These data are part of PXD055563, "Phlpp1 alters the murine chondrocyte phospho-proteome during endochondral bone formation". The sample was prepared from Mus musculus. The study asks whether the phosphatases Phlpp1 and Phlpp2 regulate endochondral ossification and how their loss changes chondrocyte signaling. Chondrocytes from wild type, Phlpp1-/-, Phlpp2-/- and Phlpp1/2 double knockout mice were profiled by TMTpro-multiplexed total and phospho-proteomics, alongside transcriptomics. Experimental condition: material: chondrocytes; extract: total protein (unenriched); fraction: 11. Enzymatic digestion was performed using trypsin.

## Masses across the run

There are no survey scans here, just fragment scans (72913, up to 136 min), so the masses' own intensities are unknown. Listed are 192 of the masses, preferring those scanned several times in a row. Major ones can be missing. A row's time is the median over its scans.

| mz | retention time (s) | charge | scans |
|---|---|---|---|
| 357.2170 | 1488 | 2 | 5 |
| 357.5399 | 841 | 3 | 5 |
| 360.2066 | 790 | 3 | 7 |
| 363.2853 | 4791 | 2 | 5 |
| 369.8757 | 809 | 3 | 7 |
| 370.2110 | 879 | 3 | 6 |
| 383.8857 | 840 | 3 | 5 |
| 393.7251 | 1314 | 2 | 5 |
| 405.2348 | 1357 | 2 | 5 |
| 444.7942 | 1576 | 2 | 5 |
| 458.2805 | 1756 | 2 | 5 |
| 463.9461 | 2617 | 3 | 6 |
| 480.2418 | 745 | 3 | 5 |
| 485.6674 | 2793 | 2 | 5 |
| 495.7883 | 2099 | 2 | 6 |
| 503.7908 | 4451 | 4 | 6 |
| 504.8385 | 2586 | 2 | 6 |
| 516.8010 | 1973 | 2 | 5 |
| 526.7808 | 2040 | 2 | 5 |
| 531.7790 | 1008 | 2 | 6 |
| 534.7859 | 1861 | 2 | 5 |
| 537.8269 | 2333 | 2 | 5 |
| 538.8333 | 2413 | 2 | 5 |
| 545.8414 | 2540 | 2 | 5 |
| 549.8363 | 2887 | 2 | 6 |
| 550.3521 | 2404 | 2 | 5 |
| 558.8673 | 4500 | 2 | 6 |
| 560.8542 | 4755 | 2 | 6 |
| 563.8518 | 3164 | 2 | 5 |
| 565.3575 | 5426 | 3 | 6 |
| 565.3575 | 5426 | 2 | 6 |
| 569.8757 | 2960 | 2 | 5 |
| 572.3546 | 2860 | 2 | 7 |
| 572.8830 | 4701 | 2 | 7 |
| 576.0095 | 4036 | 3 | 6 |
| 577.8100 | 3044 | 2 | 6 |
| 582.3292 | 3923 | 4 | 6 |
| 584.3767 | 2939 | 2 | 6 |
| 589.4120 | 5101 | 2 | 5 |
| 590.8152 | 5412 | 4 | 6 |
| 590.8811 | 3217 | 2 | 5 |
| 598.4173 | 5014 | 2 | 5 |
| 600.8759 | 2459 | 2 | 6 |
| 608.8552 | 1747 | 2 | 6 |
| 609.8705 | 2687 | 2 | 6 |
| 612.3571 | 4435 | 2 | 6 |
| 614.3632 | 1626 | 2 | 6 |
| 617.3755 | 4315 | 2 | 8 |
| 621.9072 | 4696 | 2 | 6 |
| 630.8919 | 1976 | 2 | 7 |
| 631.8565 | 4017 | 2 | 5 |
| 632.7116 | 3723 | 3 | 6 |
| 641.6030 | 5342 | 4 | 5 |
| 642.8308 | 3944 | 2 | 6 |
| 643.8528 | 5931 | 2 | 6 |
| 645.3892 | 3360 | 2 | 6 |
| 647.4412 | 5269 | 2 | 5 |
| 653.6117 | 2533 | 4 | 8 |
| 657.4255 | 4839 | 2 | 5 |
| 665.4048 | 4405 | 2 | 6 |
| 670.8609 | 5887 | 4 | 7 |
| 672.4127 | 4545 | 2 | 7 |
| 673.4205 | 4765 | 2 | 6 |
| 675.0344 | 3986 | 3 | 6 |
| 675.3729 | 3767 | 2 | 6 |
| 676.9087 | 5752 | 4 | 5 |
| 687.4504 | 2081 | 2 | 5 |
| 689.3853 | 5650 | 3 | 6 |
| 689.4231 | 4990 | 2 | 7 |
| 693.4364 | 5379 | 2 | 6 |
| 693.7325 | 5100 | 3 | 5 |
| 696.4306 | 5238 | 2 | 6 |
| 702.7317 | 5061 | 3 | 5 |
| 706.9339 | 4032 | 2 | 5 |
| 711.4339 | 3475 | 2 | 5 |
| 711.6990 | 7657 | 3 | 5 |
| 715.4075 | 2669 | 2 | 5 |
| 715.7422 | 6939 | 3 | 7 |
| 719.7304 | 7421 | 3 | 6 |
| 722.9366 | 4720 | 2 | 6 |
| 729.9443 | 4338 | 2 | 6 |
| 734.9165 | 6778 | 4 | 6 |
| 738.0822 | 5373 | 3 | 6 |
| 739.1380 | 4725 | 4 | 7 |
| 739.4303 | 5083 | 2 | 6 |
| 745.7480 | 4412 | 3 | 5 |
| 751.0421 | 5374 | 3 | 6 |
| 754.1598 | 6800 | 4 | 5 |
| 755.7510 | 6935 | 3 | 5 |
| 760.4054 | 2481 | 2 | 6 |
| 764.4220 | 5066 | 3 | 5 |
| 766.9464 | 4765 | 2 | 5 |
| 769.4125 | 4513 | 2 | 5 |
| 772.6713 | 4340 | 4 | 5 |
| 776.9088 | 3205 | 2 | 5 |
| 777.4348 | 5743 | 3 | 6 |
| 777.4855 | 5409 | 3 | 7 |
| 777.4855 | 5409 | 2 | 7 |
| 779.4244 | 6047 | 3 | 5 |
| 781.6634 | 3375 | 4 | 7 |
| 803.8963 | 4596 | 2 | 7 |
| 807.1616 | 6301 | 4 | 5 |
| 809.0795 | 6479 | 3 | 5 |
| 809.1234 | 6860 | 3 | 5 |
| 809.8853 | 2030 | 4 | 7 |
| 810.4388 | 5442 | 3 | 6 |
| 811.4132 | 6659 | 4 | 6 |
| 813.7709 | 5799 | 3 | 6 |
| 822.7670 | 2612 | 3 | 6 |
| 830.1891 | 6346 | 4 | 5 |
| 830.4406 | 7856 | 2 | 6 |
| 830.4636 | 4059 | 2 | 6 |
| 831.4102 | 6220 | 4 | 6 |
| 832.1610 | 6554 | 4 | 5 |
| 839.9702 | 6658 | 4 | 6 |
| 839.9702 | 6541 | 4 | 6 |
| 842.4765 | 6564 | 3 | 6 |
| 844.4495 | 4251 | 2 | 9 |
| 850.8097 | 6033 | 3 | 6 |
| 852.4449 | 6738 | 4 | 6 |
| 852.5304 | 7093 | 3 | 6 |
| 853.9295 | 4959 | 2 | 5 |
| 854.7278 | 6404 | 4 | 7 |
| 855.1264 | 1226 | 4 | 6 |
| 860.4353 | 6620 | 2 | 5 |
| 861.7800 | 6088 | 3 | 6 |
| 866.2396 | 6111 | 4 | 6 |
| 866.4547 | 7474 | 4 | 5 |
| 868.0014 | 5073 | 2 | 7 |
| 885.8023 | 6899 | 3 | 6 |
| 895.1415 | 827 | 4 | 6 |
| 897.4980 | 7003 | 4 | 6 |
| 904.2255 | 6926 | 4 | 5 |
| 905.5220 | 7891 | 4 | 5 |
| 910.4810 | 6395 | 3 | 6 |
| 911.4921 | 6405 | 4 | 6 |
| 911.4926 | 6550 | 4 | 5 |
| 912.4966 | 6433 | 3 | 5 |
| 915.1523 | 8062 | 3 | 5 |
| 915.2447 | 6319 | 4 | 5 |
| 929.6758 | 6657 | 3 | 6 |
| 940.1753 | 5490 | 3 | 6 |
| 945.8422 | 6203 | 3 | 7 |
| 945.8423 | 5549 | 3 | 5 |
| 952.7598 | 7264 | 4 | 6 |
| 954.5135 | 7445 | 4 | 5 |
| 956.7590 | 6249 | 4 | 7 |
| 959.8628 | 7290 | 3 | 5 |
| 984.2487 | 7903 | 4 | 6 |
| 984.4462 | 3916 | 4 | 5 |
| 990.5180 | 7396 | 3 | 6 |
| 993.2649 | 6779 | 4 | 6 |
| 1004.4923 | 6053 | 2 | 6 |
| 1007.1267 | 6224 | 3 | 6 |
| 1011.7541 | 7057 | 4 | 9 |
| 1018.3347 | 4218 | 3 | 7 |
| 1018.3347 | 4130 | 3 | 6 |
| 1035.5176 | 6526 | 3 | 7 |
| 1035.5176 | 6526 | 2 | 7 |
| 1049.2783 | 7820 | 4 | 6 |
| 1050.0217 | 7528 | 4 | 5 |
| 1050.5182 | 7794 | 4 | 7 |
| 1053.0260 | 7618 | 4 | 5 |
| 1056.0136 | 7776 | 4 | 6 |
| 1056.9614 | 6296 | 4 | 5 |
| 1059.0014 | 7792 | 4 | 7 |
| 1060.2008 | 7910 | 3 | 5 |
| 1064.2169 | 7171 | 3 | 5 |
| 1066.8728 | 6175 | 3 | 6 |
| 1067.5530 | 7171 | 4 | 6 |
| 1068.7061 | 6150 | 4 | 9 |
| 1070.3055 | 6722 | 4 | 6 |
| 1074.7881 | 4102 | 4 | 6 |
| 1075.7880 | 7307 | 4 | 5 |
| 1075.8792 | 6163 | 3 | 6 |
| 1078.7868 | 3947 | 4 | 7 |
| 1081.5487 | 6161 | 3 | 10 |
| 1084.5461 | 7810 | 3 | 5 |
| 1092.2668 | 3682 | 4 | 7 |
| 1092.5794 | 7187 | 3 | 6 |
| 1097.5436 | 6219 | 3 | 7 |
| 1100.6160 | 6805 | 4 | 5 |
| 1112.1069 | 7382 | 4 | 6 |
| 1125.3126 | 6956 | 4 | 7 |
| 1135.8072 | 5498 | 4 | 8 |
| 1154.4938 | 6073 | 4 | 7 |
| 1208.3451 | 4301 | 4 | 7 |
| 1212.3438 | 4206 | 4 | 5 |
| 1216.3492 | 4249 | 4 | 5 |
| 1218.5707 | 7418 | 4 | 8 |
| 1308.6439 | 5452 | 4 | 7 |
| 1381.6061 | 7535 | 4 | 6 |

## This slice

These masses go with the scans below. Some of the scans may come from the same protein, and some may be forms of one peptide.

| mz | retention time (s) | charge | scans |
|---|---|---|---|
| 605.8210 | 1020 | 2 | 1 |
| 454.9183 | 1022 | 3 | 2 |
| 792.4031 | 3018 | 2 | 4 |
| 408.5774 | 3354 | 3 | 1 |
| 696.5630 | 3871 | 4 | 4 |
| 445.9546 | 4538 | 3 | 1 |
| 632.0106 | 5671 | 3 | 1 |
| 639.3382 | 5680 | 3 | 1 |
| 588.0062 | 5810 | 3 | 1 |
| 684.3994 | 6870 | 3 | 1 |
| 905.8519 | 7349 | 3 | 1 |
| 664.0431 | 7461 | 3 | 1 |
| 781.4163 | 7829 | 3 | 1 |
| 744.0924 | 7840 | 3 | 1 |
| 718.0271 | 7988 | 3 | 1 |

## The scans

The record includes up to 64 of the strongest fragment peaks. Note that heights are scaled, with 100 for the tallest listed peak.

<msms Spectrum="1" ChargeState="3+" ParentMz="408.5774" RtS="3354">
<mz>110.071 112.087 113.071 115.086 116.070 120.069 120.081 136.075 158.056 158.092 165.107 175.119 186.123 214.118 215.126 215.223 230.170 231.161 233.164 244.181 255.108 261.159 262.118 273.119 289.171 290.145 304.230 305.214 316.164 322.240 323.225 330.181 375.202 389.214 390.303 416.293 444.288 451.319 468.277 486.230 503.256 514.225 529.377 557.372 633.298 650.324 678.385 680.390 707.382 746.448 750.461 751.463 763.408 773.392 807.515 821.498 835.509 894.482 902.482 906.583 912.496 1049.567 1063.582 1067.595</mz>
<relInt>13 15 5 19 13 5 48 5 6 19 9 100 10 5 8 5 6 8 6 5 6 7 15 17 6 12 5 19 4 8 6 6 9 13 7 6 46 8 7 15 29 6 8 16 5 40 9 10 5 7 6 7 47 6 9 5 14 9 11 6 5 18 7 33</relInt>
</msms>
Matched peaks: 175.119 y_1, 120.081 imm F, 763.408 y_6, 650.324 y_5, 503.256 y_4, 305.214 cleaved tag, 158.092 y_1-NH3, 273.119 y_2-NH3, 557.372 b_2-NH3, 112.087 imm R-NH3, 486.230 y_4-NH3, 262.118 int(FN), 835.509 b_4, 389.214 y_3, 290.145 y_2, 186.123 int(NV-CO), 375.202 int(LFN), 807.515 a_4, 231.161 b_1(2+), 261.159 int(LF), 233.164 int(LF-CO), 633.298 y_5-NH3, 214.118 int(NV)
Call: (tmtpro)-RLFNVDR [99%]
Protein: Proteasome subunit alpha type-3 (Psma3, O70435)

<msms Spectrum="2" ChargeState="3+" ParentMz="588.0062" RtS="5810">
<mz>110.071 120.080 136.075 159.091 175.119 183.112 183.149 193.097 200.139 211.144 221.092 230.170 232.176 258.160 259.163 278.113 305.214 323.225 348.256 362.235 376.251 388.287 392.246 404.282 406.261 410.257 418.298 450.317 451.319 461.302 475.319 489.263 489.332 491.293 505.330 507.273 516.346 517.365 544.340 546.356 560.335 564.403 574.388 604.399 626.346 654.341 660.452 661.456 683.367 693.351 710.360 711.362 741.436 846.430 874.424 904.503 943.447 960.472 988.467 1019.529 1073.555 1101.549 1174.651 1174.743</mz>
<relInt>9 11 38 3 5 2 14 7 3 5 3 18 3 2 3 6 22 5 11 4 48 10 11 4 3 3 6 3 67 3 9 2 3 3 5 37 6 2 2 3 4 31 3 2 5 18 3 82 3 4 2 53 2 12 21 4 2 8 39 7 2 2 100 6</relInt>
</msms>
Matched peaks: 661.456 y_3, 451.319 y_1, 711.362 b_4, 988.467 b_6, 136.075 imm Y, 507.273 b_2, 564.403 y_2, 305.214 cleaved tag, 874.424 b_5, 654.341 b_3, 183.149 int(IP-CO), 846.430 a_5, 120.080 imm F, 392.246 b_1, 960.472 a_6, 193.097 int(GY-CO), 278.113 int(YN), 626.346 a_3, 211.144 int(IP), 693.351 b_4-H2O, 683.367 a_4, 221.092 int(GY), 1101.549 b_7, 1073.555 a_7, 489.263 b_2-H2O
Call: (tmtpro)-SN(deam)FGYNIPLK(tmtpro) [99%]
Protein: Proteasome subunit alpha type-3 (Psma3, O70435)

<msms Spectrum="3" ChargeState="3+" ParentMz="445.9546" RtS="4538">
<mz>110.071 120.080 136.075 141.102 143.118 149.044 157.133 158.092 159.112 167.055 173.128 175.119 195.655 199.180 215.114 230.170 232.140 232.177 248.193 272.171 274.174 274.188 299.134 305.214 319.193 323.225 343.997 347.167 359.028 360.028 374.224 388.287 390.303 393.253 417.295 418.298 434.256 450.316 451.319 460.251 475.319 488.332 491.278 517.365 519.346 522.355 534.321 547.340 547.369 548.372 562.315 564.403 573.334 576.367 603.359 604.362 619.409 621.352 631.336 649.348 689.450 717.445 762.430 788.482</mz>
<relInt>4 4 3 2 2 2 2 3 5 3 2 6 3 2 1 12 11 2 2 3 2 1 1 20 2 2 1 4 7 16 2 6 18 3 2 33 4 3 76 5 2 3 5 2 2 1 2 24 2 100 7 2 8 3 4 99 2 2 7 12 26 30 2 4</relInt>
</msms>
Matched peaks: 548.372 y_2, 604.362 b_3, 451.319 y_1, 418.298 b_1, 717.445 b_4, 689.450 a_4, 547.340 b_2, 305.214 cleaved tag, 390.303 a_1, 788.482 b_5, 576.367 a_3, 519.346 a_2, 619.409 y_3
Call: (tmtpro)-IEGLAPK(tmtpro) [99%]
Protein: Mitochondrial import receptor subunit TOM5 homolog (Tomm5, B1AXP6) (or a close relative)

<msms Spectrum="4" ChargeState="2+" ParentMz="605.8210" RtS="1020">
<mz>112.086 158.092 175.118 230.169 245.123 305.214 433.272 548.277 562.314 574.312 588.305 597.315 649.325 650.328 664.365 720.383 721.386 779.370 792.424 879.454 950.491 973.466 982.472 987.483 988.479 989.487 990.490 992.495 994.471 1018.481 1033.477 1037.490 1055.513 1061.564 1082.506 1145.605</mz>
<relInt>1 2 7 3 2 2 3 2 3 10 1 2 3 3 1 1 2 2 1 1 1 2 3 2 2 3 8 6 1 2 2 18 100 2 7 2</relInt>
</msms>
Matched peaks: 175.118 y_1, 433.272 b_1, 649.325 y_7, 562.314 b_2, 158.092 y_1-NH3, 305.214 cleaved tag, 548.277 y_6, 245.123 y_2-NH3, 720.383 b_4, 112.086 imm R-NH3
Call: (tmtpro)-QETGASASR [70%]; alternatively (tmtpro)-QEAQSTSR [20%]
More than one sequence is compatible with the scan.
Protein: Rho GTPase-activating protein 31 (Arhgap31, A6X8Z5), if the peptide is right

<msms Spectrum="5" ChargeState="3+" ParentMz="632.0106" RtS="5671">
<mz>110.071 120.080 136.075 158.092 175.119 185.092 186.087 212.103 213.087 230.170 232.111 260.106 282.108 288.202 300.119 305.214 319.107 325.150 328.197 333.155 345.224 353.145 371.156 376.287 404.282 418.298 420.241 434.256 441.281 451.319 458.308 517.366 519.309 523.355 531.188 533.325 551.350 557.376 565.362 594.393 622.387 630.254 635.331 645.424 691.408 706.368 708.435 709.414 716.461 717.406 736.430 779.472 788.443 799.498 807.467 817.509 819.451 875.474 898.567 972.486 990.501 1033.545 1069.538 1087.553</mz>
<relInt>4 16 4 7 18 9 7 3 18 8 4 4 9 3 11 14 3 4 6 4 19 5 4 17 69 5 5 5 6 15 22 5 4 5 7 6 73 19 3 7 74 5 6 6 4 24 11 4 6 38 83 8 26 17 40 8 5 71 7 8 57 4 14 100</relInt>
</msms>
Matched peaks: 1087.553 y_10, 736.430 b_4, 622.387 b_3, 551.350 b_2, 875.474 y_8, 404.282 b_1, 990.501 y_9, 807.467 b_5, 717.406 y_6, 788.443 y_7, 458.308 y_4, 345.224 y_3, 557.376 y_5, 213.087 int(PD), 175.119 y_1, 376.287 a_1, 120.080 imm F, 305.214 cleaved tag, 1069.538 y_10-H2O, 300.119 int(PDS), 708.435 a_4, 185.092 int(PD-CO), 282.108 int(PDS-H2O), 972.486 y_9-H2O, 779.472 a_5, 594.393 a_3, 158.092 y_1-NH3, 186.087 int(AN), 531.188 int(PDSAC(cam)), 328.197 y_3-NH3, 441.281 y_4-NH3, 523.355 a_2, 630.254 int(PDSAC(cam)V), 232.111 int(C(cam)V-CO), 260.106 int(C(cam)V), 371.156 int(APDS), 333.155 int(FAN), 288.202 y_2, 319.107 int(SAC(cam))
Call: (tmtpro)-VFANAPDSAC(cam)VIGLR [99%]
Protein: ATP-dependent 6-phosphofructokinase, liver type (Pfkl, P12382)

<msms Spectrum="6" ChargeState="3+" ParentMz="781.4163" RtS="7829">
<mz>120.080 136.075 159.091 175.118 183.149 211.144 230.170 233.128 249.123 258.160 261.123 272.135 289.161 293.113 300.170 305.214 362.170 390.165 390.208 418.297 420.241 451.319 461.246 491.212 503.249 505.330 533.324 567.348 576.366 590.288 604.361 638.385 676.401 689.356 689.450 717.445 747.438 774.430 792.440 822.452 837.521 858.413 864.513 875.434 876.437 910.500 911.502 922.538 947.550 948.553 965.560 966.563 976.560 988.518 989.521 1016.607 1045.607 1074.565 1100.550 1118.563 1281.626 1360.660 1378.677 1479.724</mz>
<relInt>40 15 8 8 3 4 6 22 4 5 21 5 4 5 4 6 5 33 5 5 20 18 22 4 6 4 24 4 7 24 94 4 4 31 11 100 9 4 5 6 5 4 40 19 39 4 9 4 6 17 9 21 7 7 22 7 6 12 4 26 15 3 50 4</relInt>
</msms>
Matched peaks: 717.445 b_4, 604.361 b_3, 120.080 imm F, 864.513 b_5, 390.165 int(PYE), 689.356 y_6, 533.324 b_2, 590.288 y_5, 233.128 int(PY-CO), 461.246 y_4, 261.123 int(PY), 420.241 b_1, 875.434 y_7, 136.075 imm Y, 689.450 a_4, 965.560 b_6, 175.118 y_1, 159.091 imm W, 988.518 y_8, 576.366 a_3, 947.550 b_6-H2O, 503.249 int(PYEI), 305.214 cleaved tag, 362.170 int(TPY), 293.113 int(YE), 390.208 y_3, 272.135 y_2-NH3, 505.330 a_2, 249.123 int(FT), 300.170 int(IW), 858.413 y_7-NH3, 491.212 int(TPYE), 289.161 y_2, 1360.660 y_11-NH3
Call: (tmtpro)-DLALFTPYEIWVEATNR [99%]
Protein: Cytokine receptor-like factor 1 (Crlf1, Q9JM58)

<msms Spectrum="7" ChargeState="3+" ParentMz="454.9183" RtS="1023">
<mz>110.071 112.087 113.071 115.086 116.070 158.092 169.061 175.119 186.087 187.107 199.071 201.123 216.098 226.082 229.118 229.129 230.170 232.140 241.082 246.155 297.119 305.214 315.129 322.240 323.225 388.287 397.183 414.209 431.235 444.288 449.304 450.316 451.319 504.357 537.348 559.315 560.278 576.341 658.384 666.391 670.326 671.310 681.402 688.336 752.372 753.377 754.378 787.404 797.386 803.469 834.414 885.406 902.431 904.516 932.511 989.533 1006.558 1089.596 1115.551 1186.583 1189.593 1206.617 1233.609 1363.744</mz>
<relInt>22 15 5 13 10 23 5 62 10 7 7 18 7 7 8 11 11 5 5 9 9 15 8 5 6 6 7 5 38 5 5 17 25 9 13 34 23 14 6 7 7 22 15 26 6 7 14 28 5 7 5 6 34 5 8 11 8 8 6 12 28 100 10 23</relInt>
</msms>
Matched peaks: 175.119 y_1, 431.235 y_4, 559.315 b_2-NH3, 902.431 y_8, 787.404 y_7, 688.336 y_6, 560.278 y_5, 158.092 y_1-NH3, 671.310 y_6-NH3, 112.087 imm R-NH3, 305.214 cleaved tag, 576.341 b_2, 229.129 y_2-NH3, 989.533 b_6, 186.087 int(GQ), 297.119 int(QEG-H2O), 246.155 y_2, 315.129 int(QEG), 932.511 b_5, 803.469 b_4, 670.326 y_6-H2O, 885.406 y_8-NH3, 658.384 b_3-NH3, 904.516 a_5, 414.209 y_4-NH3
Call: (tmtpro)-RDVQEGQAR [99%]
Protein: Uncharacterized protein C8orf76 homolog (Q9D2X8)

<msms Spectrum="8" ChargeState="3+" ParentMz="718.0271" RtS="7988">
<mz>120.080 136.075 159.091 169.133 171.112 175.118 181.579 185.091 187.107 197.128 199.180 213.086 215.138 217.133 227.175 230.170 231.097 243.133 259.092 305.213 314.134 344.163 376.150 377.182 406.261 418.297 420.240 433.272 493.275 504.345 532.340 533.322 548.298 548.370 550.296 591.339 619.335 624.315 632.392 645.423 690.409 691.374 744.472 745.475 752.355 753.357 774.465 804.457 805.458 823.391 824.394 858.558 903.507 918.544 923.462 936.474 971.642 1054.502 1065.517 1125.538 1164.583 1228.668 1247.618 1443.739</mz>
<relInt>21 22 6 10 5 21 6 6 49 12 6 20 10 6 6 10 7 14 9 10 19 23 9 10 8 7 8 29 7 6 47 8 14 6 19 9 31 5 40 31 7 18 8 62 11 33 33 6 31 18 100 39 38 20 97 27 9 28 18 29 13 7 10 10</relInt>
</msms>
Matched peaks: 824.394 b_5, 923.462 b_6, 187.107 y_2, 753.357 b_4, 1125.538 b_8, 1054.502 b_7, 314.134 int(TPD), 305.213 cleaved tag, 493.275 b_2, 624.315 b_3
Call: (tmtpro)-MGMEAVMALLEATPDTPA [90%]
Protein: ATP-dependent 6-phosphofructokinase, liver type (Pfkl, P12382)

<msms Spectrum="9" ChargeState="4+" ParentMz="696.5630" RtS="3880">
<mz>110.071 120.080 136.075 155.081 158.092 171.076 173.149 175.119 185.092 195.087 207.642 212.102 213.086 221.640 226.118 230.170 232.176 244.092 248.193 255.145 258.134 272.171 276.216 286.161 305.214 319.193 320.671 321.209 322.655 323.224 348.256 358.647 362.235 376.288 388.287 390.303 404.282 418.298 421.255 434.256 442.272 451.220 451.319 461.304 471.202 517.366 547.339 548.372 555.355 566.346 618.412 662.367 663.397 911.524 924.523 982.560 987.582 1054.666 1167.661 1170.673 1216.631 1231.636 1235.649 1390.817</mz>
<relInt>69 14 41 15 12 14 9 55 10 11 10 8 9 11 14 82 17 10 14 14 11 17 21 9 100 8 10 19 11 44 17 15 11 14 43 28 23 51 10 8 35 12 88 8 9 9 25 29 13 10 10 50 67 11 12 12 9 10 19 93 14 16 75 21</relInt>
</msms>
Matched peaks: no assignments
Call: unknown

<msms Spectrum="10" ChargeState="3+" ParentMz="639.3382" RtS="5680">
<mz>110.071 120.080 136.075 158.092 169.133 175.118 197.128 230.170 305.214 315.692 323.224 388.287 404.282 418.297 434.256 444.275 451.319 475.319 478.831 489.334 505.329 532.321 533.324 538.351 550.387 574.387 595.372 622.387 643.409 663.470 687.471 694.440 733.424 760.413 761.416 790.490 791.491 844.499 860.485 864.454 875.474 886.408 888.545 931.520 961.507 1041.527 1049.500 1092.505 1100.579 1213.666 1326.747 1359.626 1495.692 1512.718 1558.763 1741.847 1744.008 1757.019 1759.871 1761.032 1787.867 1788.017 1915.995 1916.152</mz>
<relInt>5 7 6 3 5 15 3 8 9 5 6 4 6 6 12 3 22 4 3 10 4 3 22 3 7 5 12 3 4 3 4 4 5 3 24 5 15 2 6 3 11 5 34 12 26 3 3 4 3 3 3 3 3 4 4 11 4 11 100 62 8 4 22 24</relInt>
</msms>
Matched peaks: 1915.995 precursor, 175.118 y_1, 875.474 y_8, 305.214 cleaved tag, 120.080 imm F, 404.282 b_1, 1512.718 y_14, 1092.505 y_10-NH3, 158.092 y_1-NH3, 1041.527 b_7, 1359.626 b_10, 622.387 b_3, 1495.692 y_14-NH3
Call: (tmtpro)-VFANAPDSAC(cam)VIGLR and a sodium ion in place of a proton (+21.982 Da), position not fixed by the fragments [40%]; alternatively another sequence or form [60%]
Protein: ATP-dependent 6-phosphofructokinase, liver type (Pfkl, P12382), if the peptide is right

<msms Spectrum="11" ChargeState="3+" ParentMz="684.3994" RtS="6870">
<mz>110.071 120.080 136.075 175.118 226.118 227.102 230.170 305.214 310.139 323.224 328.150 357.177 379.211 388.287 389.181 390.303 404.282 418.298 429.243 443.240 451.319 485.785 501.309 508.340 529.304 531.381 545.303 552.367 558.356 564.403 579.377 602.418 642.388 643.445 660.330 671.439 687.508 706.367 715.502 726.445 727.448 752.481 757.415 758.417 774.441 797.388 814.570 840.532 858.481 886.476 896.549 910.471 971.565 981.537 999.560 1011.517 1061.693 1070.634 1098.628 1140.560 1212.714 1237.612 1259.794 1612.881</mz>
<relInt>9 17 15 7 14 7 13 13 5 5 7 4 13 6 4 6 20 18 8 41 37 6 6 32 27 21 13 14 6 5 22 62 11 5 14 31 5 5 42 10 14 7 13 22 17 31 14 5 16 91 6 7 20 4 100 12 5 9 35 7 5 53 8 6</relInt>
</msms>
Matched peaks: 602.418 b_3, 1237.612 y_10, 715.502 b_4, 797.388 y_6, 531.381 b_2, 418.298 b_1, 660.330 y_5, 814.570 b_5, 545.303 y_4, 305.214 cleaved tag, 1011.517 y_8, 110.071 imm H, 910.471 y_7, 1140.560 y_9, 175.118 y_1, 328.150 int(PET), 390.303 a_1, 310.139 int(PET-H2O), 687.508 a_4
Call: (tmtpro)-ILALVPETIHDELQR [99%]
Protein: DNA primase small subunit (Prim1, P20664)
Likely interfering peptide: (tmtpro)-SHIDQLVLIFAGK(tmtpro) (3+, m/z 683.75): 451.319 y_1, 508.340 y_2, 529.304 b_2, 579.377 y_3, 642.388 b_3, 726.445 y_4, 757.415 b_4

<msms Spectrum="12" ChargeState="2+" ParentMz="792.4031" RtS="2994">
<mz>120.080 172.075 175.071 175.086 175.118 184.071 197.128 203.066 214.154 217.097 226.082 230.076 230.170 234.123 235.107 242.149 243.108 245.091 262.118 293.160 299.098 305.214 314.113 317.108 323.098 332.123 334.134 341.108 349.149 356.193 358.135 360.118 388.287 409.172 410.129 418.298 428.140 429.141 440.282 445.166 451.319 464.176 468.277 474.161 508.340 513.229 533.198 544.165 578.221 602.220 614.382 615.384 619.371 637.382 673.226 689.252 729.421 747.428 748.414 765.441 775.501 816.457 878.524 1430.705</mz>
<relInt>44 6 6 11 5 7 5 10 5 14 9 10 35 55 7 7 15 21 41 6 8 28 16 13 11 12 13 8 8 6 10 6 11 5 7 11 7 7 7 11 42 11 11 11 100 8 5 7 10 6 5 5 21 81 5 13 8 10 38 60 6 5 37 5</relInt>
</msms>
Matched peaks: 508.340 y_2, 637.382 y_3, 765.441 y_4, 234.123 a_2, 120.080 imm F, 451.319 y_1, 262.118 b_2, 748.414 y_4-NH3, 878.524 y_5, 305.214 cleaved tag, 619.371 y_3-H2O, 245.091 b_2-NH3, 243.108 int(NQ), 217.097 int(FS-H2O), 317.108 int(SDN), 689.252 b_6-NH3, 332.123 b_3-NH3, 464.176 b_4, 445.166 int(SDNQ), 230.076 int(DN), 747.428 y_4-H2O, 203.066 int(SD), 358.135 int(DNQ), 578.221 b_5, 299.098 int(SDN-H2O), 349.149 b_3, 242.149 int(QL), 235.107 int(FS), 356.193 int(NQL), 175.071 int(SD-CO), 214.154 int(QL-CO)
Call: NFSDNQLQEGK(tmtpro) [99%]
Protein: Transgelin-2 (Tagln2, Q9WVA4)

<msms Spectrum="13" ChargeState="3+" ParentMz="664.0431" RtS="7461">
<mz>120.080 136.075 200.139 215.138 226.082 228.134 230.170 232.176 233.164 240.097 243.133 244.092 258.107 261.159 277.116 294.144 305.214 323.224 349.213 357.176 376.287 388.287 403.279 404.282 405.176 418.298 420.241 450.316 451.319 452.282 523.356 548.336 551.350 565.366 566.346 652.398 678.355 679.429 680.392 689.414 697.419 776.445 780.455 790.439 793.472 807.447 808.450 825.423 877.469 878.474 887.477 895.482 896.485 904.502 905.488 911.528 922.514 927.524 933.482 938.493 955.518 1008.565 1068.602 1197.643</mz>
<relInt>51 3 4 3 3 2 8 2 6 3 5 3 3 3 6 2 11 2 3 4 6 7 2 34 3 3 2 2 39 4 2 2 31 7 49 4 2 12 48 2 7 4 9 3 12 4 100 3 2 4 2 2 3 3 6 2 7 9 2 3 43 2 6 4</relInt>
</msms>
Matched peaks: 808.450 b_4, 120.080 imm F, 566.346 y_2, 680.392 b_3, 955.518 b_5, 451.319 y_1, 404.282 b_1, 551.350 b_2, 679.429 y_3, 793.472 y_4, 305.214 cleaved tag, 927.524 a_5, 780.455 a_4, 922.514 y_5, 905.488 y_5-NH3, 376.287 a_1, 233.164 int(FL-CO), 277.116 int(FE), 1068.602 b_6, 243.133 int(LE), 200.139 int(NL-CO), 776.445 y_4-NH3, 652.398 a_3, 357.176 int(LEN), 1197.643 b_7, 244.092 int(EN), 790.439 b_4-H2O, 261.159 int(FL), 226.082 int(EN-H2O), 405.176 int(FEQ), 240.097 int(EQ-H2O), 938.493 b_5-NH3, 258.107 int(EQ), 904.502 y_5-H2O, 215.138 int(LE-CO), 548.336 y_2-H2O, 523.356 a_2, 228.134 int(NL)
Call: (tmtpro)-VFEQFLENLDK(tmtpro) [99%]
Protein: DNA primase small subunit (Prim1, P20664)

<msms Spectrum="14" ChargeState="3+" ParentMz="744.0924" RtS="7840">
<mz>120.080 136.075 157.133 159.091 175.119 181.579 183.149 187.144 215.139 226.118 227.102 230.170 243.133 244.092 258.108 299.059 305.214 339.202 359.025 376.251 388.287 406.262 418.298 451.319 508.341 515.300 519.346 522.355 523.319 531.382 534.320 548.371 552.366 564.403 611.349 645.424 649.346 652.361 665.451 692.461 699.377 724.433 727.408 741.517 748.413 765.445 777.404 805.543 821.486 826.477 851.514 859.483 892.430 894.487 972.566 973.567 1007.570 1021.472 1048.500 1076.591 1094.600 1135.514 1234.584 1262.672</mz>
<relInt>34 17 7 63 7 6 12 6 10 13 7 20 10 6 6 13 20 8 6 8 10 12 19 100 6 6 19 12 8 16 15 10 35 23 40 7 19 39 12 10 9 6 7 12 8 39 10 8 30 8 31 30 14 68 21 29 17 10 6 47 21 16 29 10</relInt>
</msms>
Matched peaks: 451.319 y_1, 894.487 b_5, 159.091 imm W, 1076.591 b_7-H2O, 765.445 b_4, 652.361 b_3, 552.366 y_2, 120.080 imm F, 851.514 y_5, 1094.600 b_7, 305.214 cleaved tag, 1007.570 b_6, 665.451 y_3, 1262.672 b_8-H2O, 243.133 int(EL), 215.139 int(LT), 376.251 b_1, 523.319 b_2, 187.144 int(LT-CO)
Call: (tmtpro)-AFELELSWVGELTK(tmtpro) [99%]
Protein: Proteasome subunit alpha type-3 (Psma3, O70435)

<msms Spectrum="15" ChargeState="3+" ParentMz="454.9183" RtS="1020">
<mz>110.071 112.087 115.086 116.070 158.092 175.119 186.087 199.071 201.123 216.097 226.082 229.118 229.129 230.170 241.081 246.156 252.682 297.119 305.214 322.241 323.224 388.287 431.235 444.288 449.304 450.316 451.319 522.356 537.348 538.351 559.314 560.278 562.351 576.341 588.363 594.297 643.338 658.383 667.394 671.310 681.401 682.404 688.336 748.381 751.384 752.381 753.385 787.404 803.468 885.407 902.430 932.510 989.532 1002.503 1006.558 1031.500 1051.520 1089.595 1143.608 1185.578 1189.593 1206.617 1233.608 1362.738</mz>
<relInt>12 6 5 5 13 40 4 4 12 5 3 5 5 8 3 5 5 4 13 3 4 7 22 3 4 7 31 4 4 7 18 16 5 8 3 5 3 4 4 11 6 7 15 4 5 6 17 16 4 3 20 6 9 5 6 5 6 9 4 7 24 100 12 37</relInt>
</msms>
The same precursor as scan 7 and at about the same time. Shared peaks include that scan's b_6, y_1, y_2, y_4, y_5, y_6, y_7 and y_8.
Matched peaks: 175.119 y_1, 1362.738 precursor, 431.235 y_4, 902.430 y_8, 559.314 b_2-NH3, 787.404 y_7, 560.278 y_5, 688.336 y_6, 158.092 y_1-NH3, 305.214 cleaved tag, 671.310 y_6-NH3, 989.532 b_6, 576.341 b_2, 932.510 b_5, 112.087 imm R-NH3, 229.129 y_2-NH3, 246.156 y_2, 658.383 b_3-NH3, 803.468 b_4, 885.407 y_8-NH3
Call: (tmtpro)-RDVQEGQAR [99%]
Protein: Uncharacterized protein C8orf76 homolog (Q9D2X8)

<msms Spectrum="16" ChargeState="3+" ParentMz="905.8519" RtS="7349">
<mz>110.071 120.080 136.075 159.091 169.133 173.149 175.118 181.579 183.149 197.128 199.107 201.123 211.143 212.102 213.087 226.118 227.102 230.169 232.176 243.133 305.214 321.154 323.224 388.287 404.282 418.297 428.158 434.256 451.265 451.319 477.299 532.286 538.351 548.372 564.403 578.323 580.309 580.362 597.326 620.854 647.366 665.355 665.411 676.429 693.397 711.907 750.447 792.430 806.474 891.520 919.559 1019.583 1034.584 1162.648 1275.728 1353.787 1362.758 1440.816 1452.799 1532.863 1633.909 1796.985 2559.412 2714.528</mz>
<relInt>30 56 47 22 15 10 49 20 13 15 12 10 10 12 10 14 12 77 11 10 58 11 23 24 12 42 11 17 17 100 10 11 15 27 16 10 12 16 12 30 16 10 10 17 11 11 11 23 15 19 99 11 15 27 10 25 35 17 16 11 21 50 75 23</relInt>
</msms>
Matched peaks: 919.559 y_7, 305.214 cleaved tag, 1796.985 b_11, 175.118 y_1, 136.075 imm Y, 1362.758 y_11, 620.854 b_6(2+), 1162.648 y_9, 1353.787 b_7, 1633.909 y_14, 1440.816 b_8, 451.265 y_3, 806.474 y_6, 1034.584 y_8, 580.309 y_4, 693.397 y_5, 321.154 y_2-NH3, 711.907 b_8-H2O(2+), 1532.863 y_13, 1275.728 y_10, 477.299 b_3(2+)
Call: (tmtpro)-SK(tmtpro)EETGISLQDLLLEIYR [99%]
Protein: Serine-protein kinase ATM (Atm, Q62388)

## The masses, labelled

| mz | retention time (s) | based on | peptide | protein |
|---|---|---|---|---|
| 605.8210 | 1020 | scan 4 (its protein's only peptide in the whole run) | (tmtpro)-QETGASASR (uncertain) | Arhgap31, if the peptide is right (rests on one peptide) |
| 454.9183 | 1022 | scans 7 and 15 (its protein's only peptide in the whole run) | (tmtpro)-RDVQEGQAR | Uncharacterized protein C8orf76 homolog (Q9D2X8) (rests on one peptide) |
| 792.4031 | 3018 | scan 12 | NFSDNQLQEGK(tmtpro) | Tagln2 |
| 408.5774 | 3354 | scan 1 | (tmtpro)-RLFNVDR | Psma3 |
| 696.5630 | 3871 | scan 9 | unlabelled | - |
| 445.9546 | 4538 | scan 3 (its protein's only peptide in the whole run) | (tmtpro)-IEGLAPK(tmtpro) | Tomm5 (or a close relative) (rests on one peptide) |
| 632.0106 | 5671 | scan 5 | (tmtpro)-VFANAPDSAC(cam)VIGLR | Pfkl |
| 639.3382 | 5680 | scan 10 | (tmtpro)-VFANAPDSAC(cam)VIGLR + a sodium ion in place of a proton (+21.982 Da) (site open) (only a guess) | Pfkl, if the peptide is right |
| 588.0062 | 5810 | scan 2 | (tmtpro)-SN(deam)FGYNIPLK(tmtpro) | Psma3 |
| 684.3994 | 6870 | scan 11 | (tmtpro)-ILALVPETIHDELQR | Prim1 |
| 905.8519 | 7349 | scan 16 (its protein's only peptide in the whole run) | (tmtpro)-SK(tmtpro)EETGISLQDLLLEIYR | Atm (rests on one peptide) |
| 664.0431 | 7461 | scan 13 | (tmtpro)-VFEQFLENLDK(tmtpro) | Prim1 |
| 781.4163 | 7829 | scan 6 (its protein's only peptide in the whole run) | (tmtpro)-DLALFTPYEIWVEATNR | Crlf1 (rests on one peptide) |
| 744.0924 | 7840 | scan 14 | (tmtpro)-AFELELSWVGELTK(tmtpro) | Psma3 |
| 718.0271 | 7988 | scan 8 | (tmtpro)-MGMEAVMALLEATPDTPA | Pfkl |

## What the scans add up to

- Scans 1, 2 and 14: 3 peptides of Proteasome subunit alpha type-3 (Psma3, O70435). These scans cover residues 66-72, 101-110 and 209-222 of its 255 residues.
- Scans 5 and 8: 2 peptides of ATP-dependent 6-phosphofructokinase, liver type (Pfkl, P12382). These scans cover residues 316-333 and 699-713 of its 780 residues. Scan 10 may belong here too.
- Scans 11 and 13: 2 peptides of DNA primase small subunit (Prim1, P20664). These scans cover residues 243-257 and 391-401 of its 417 residues.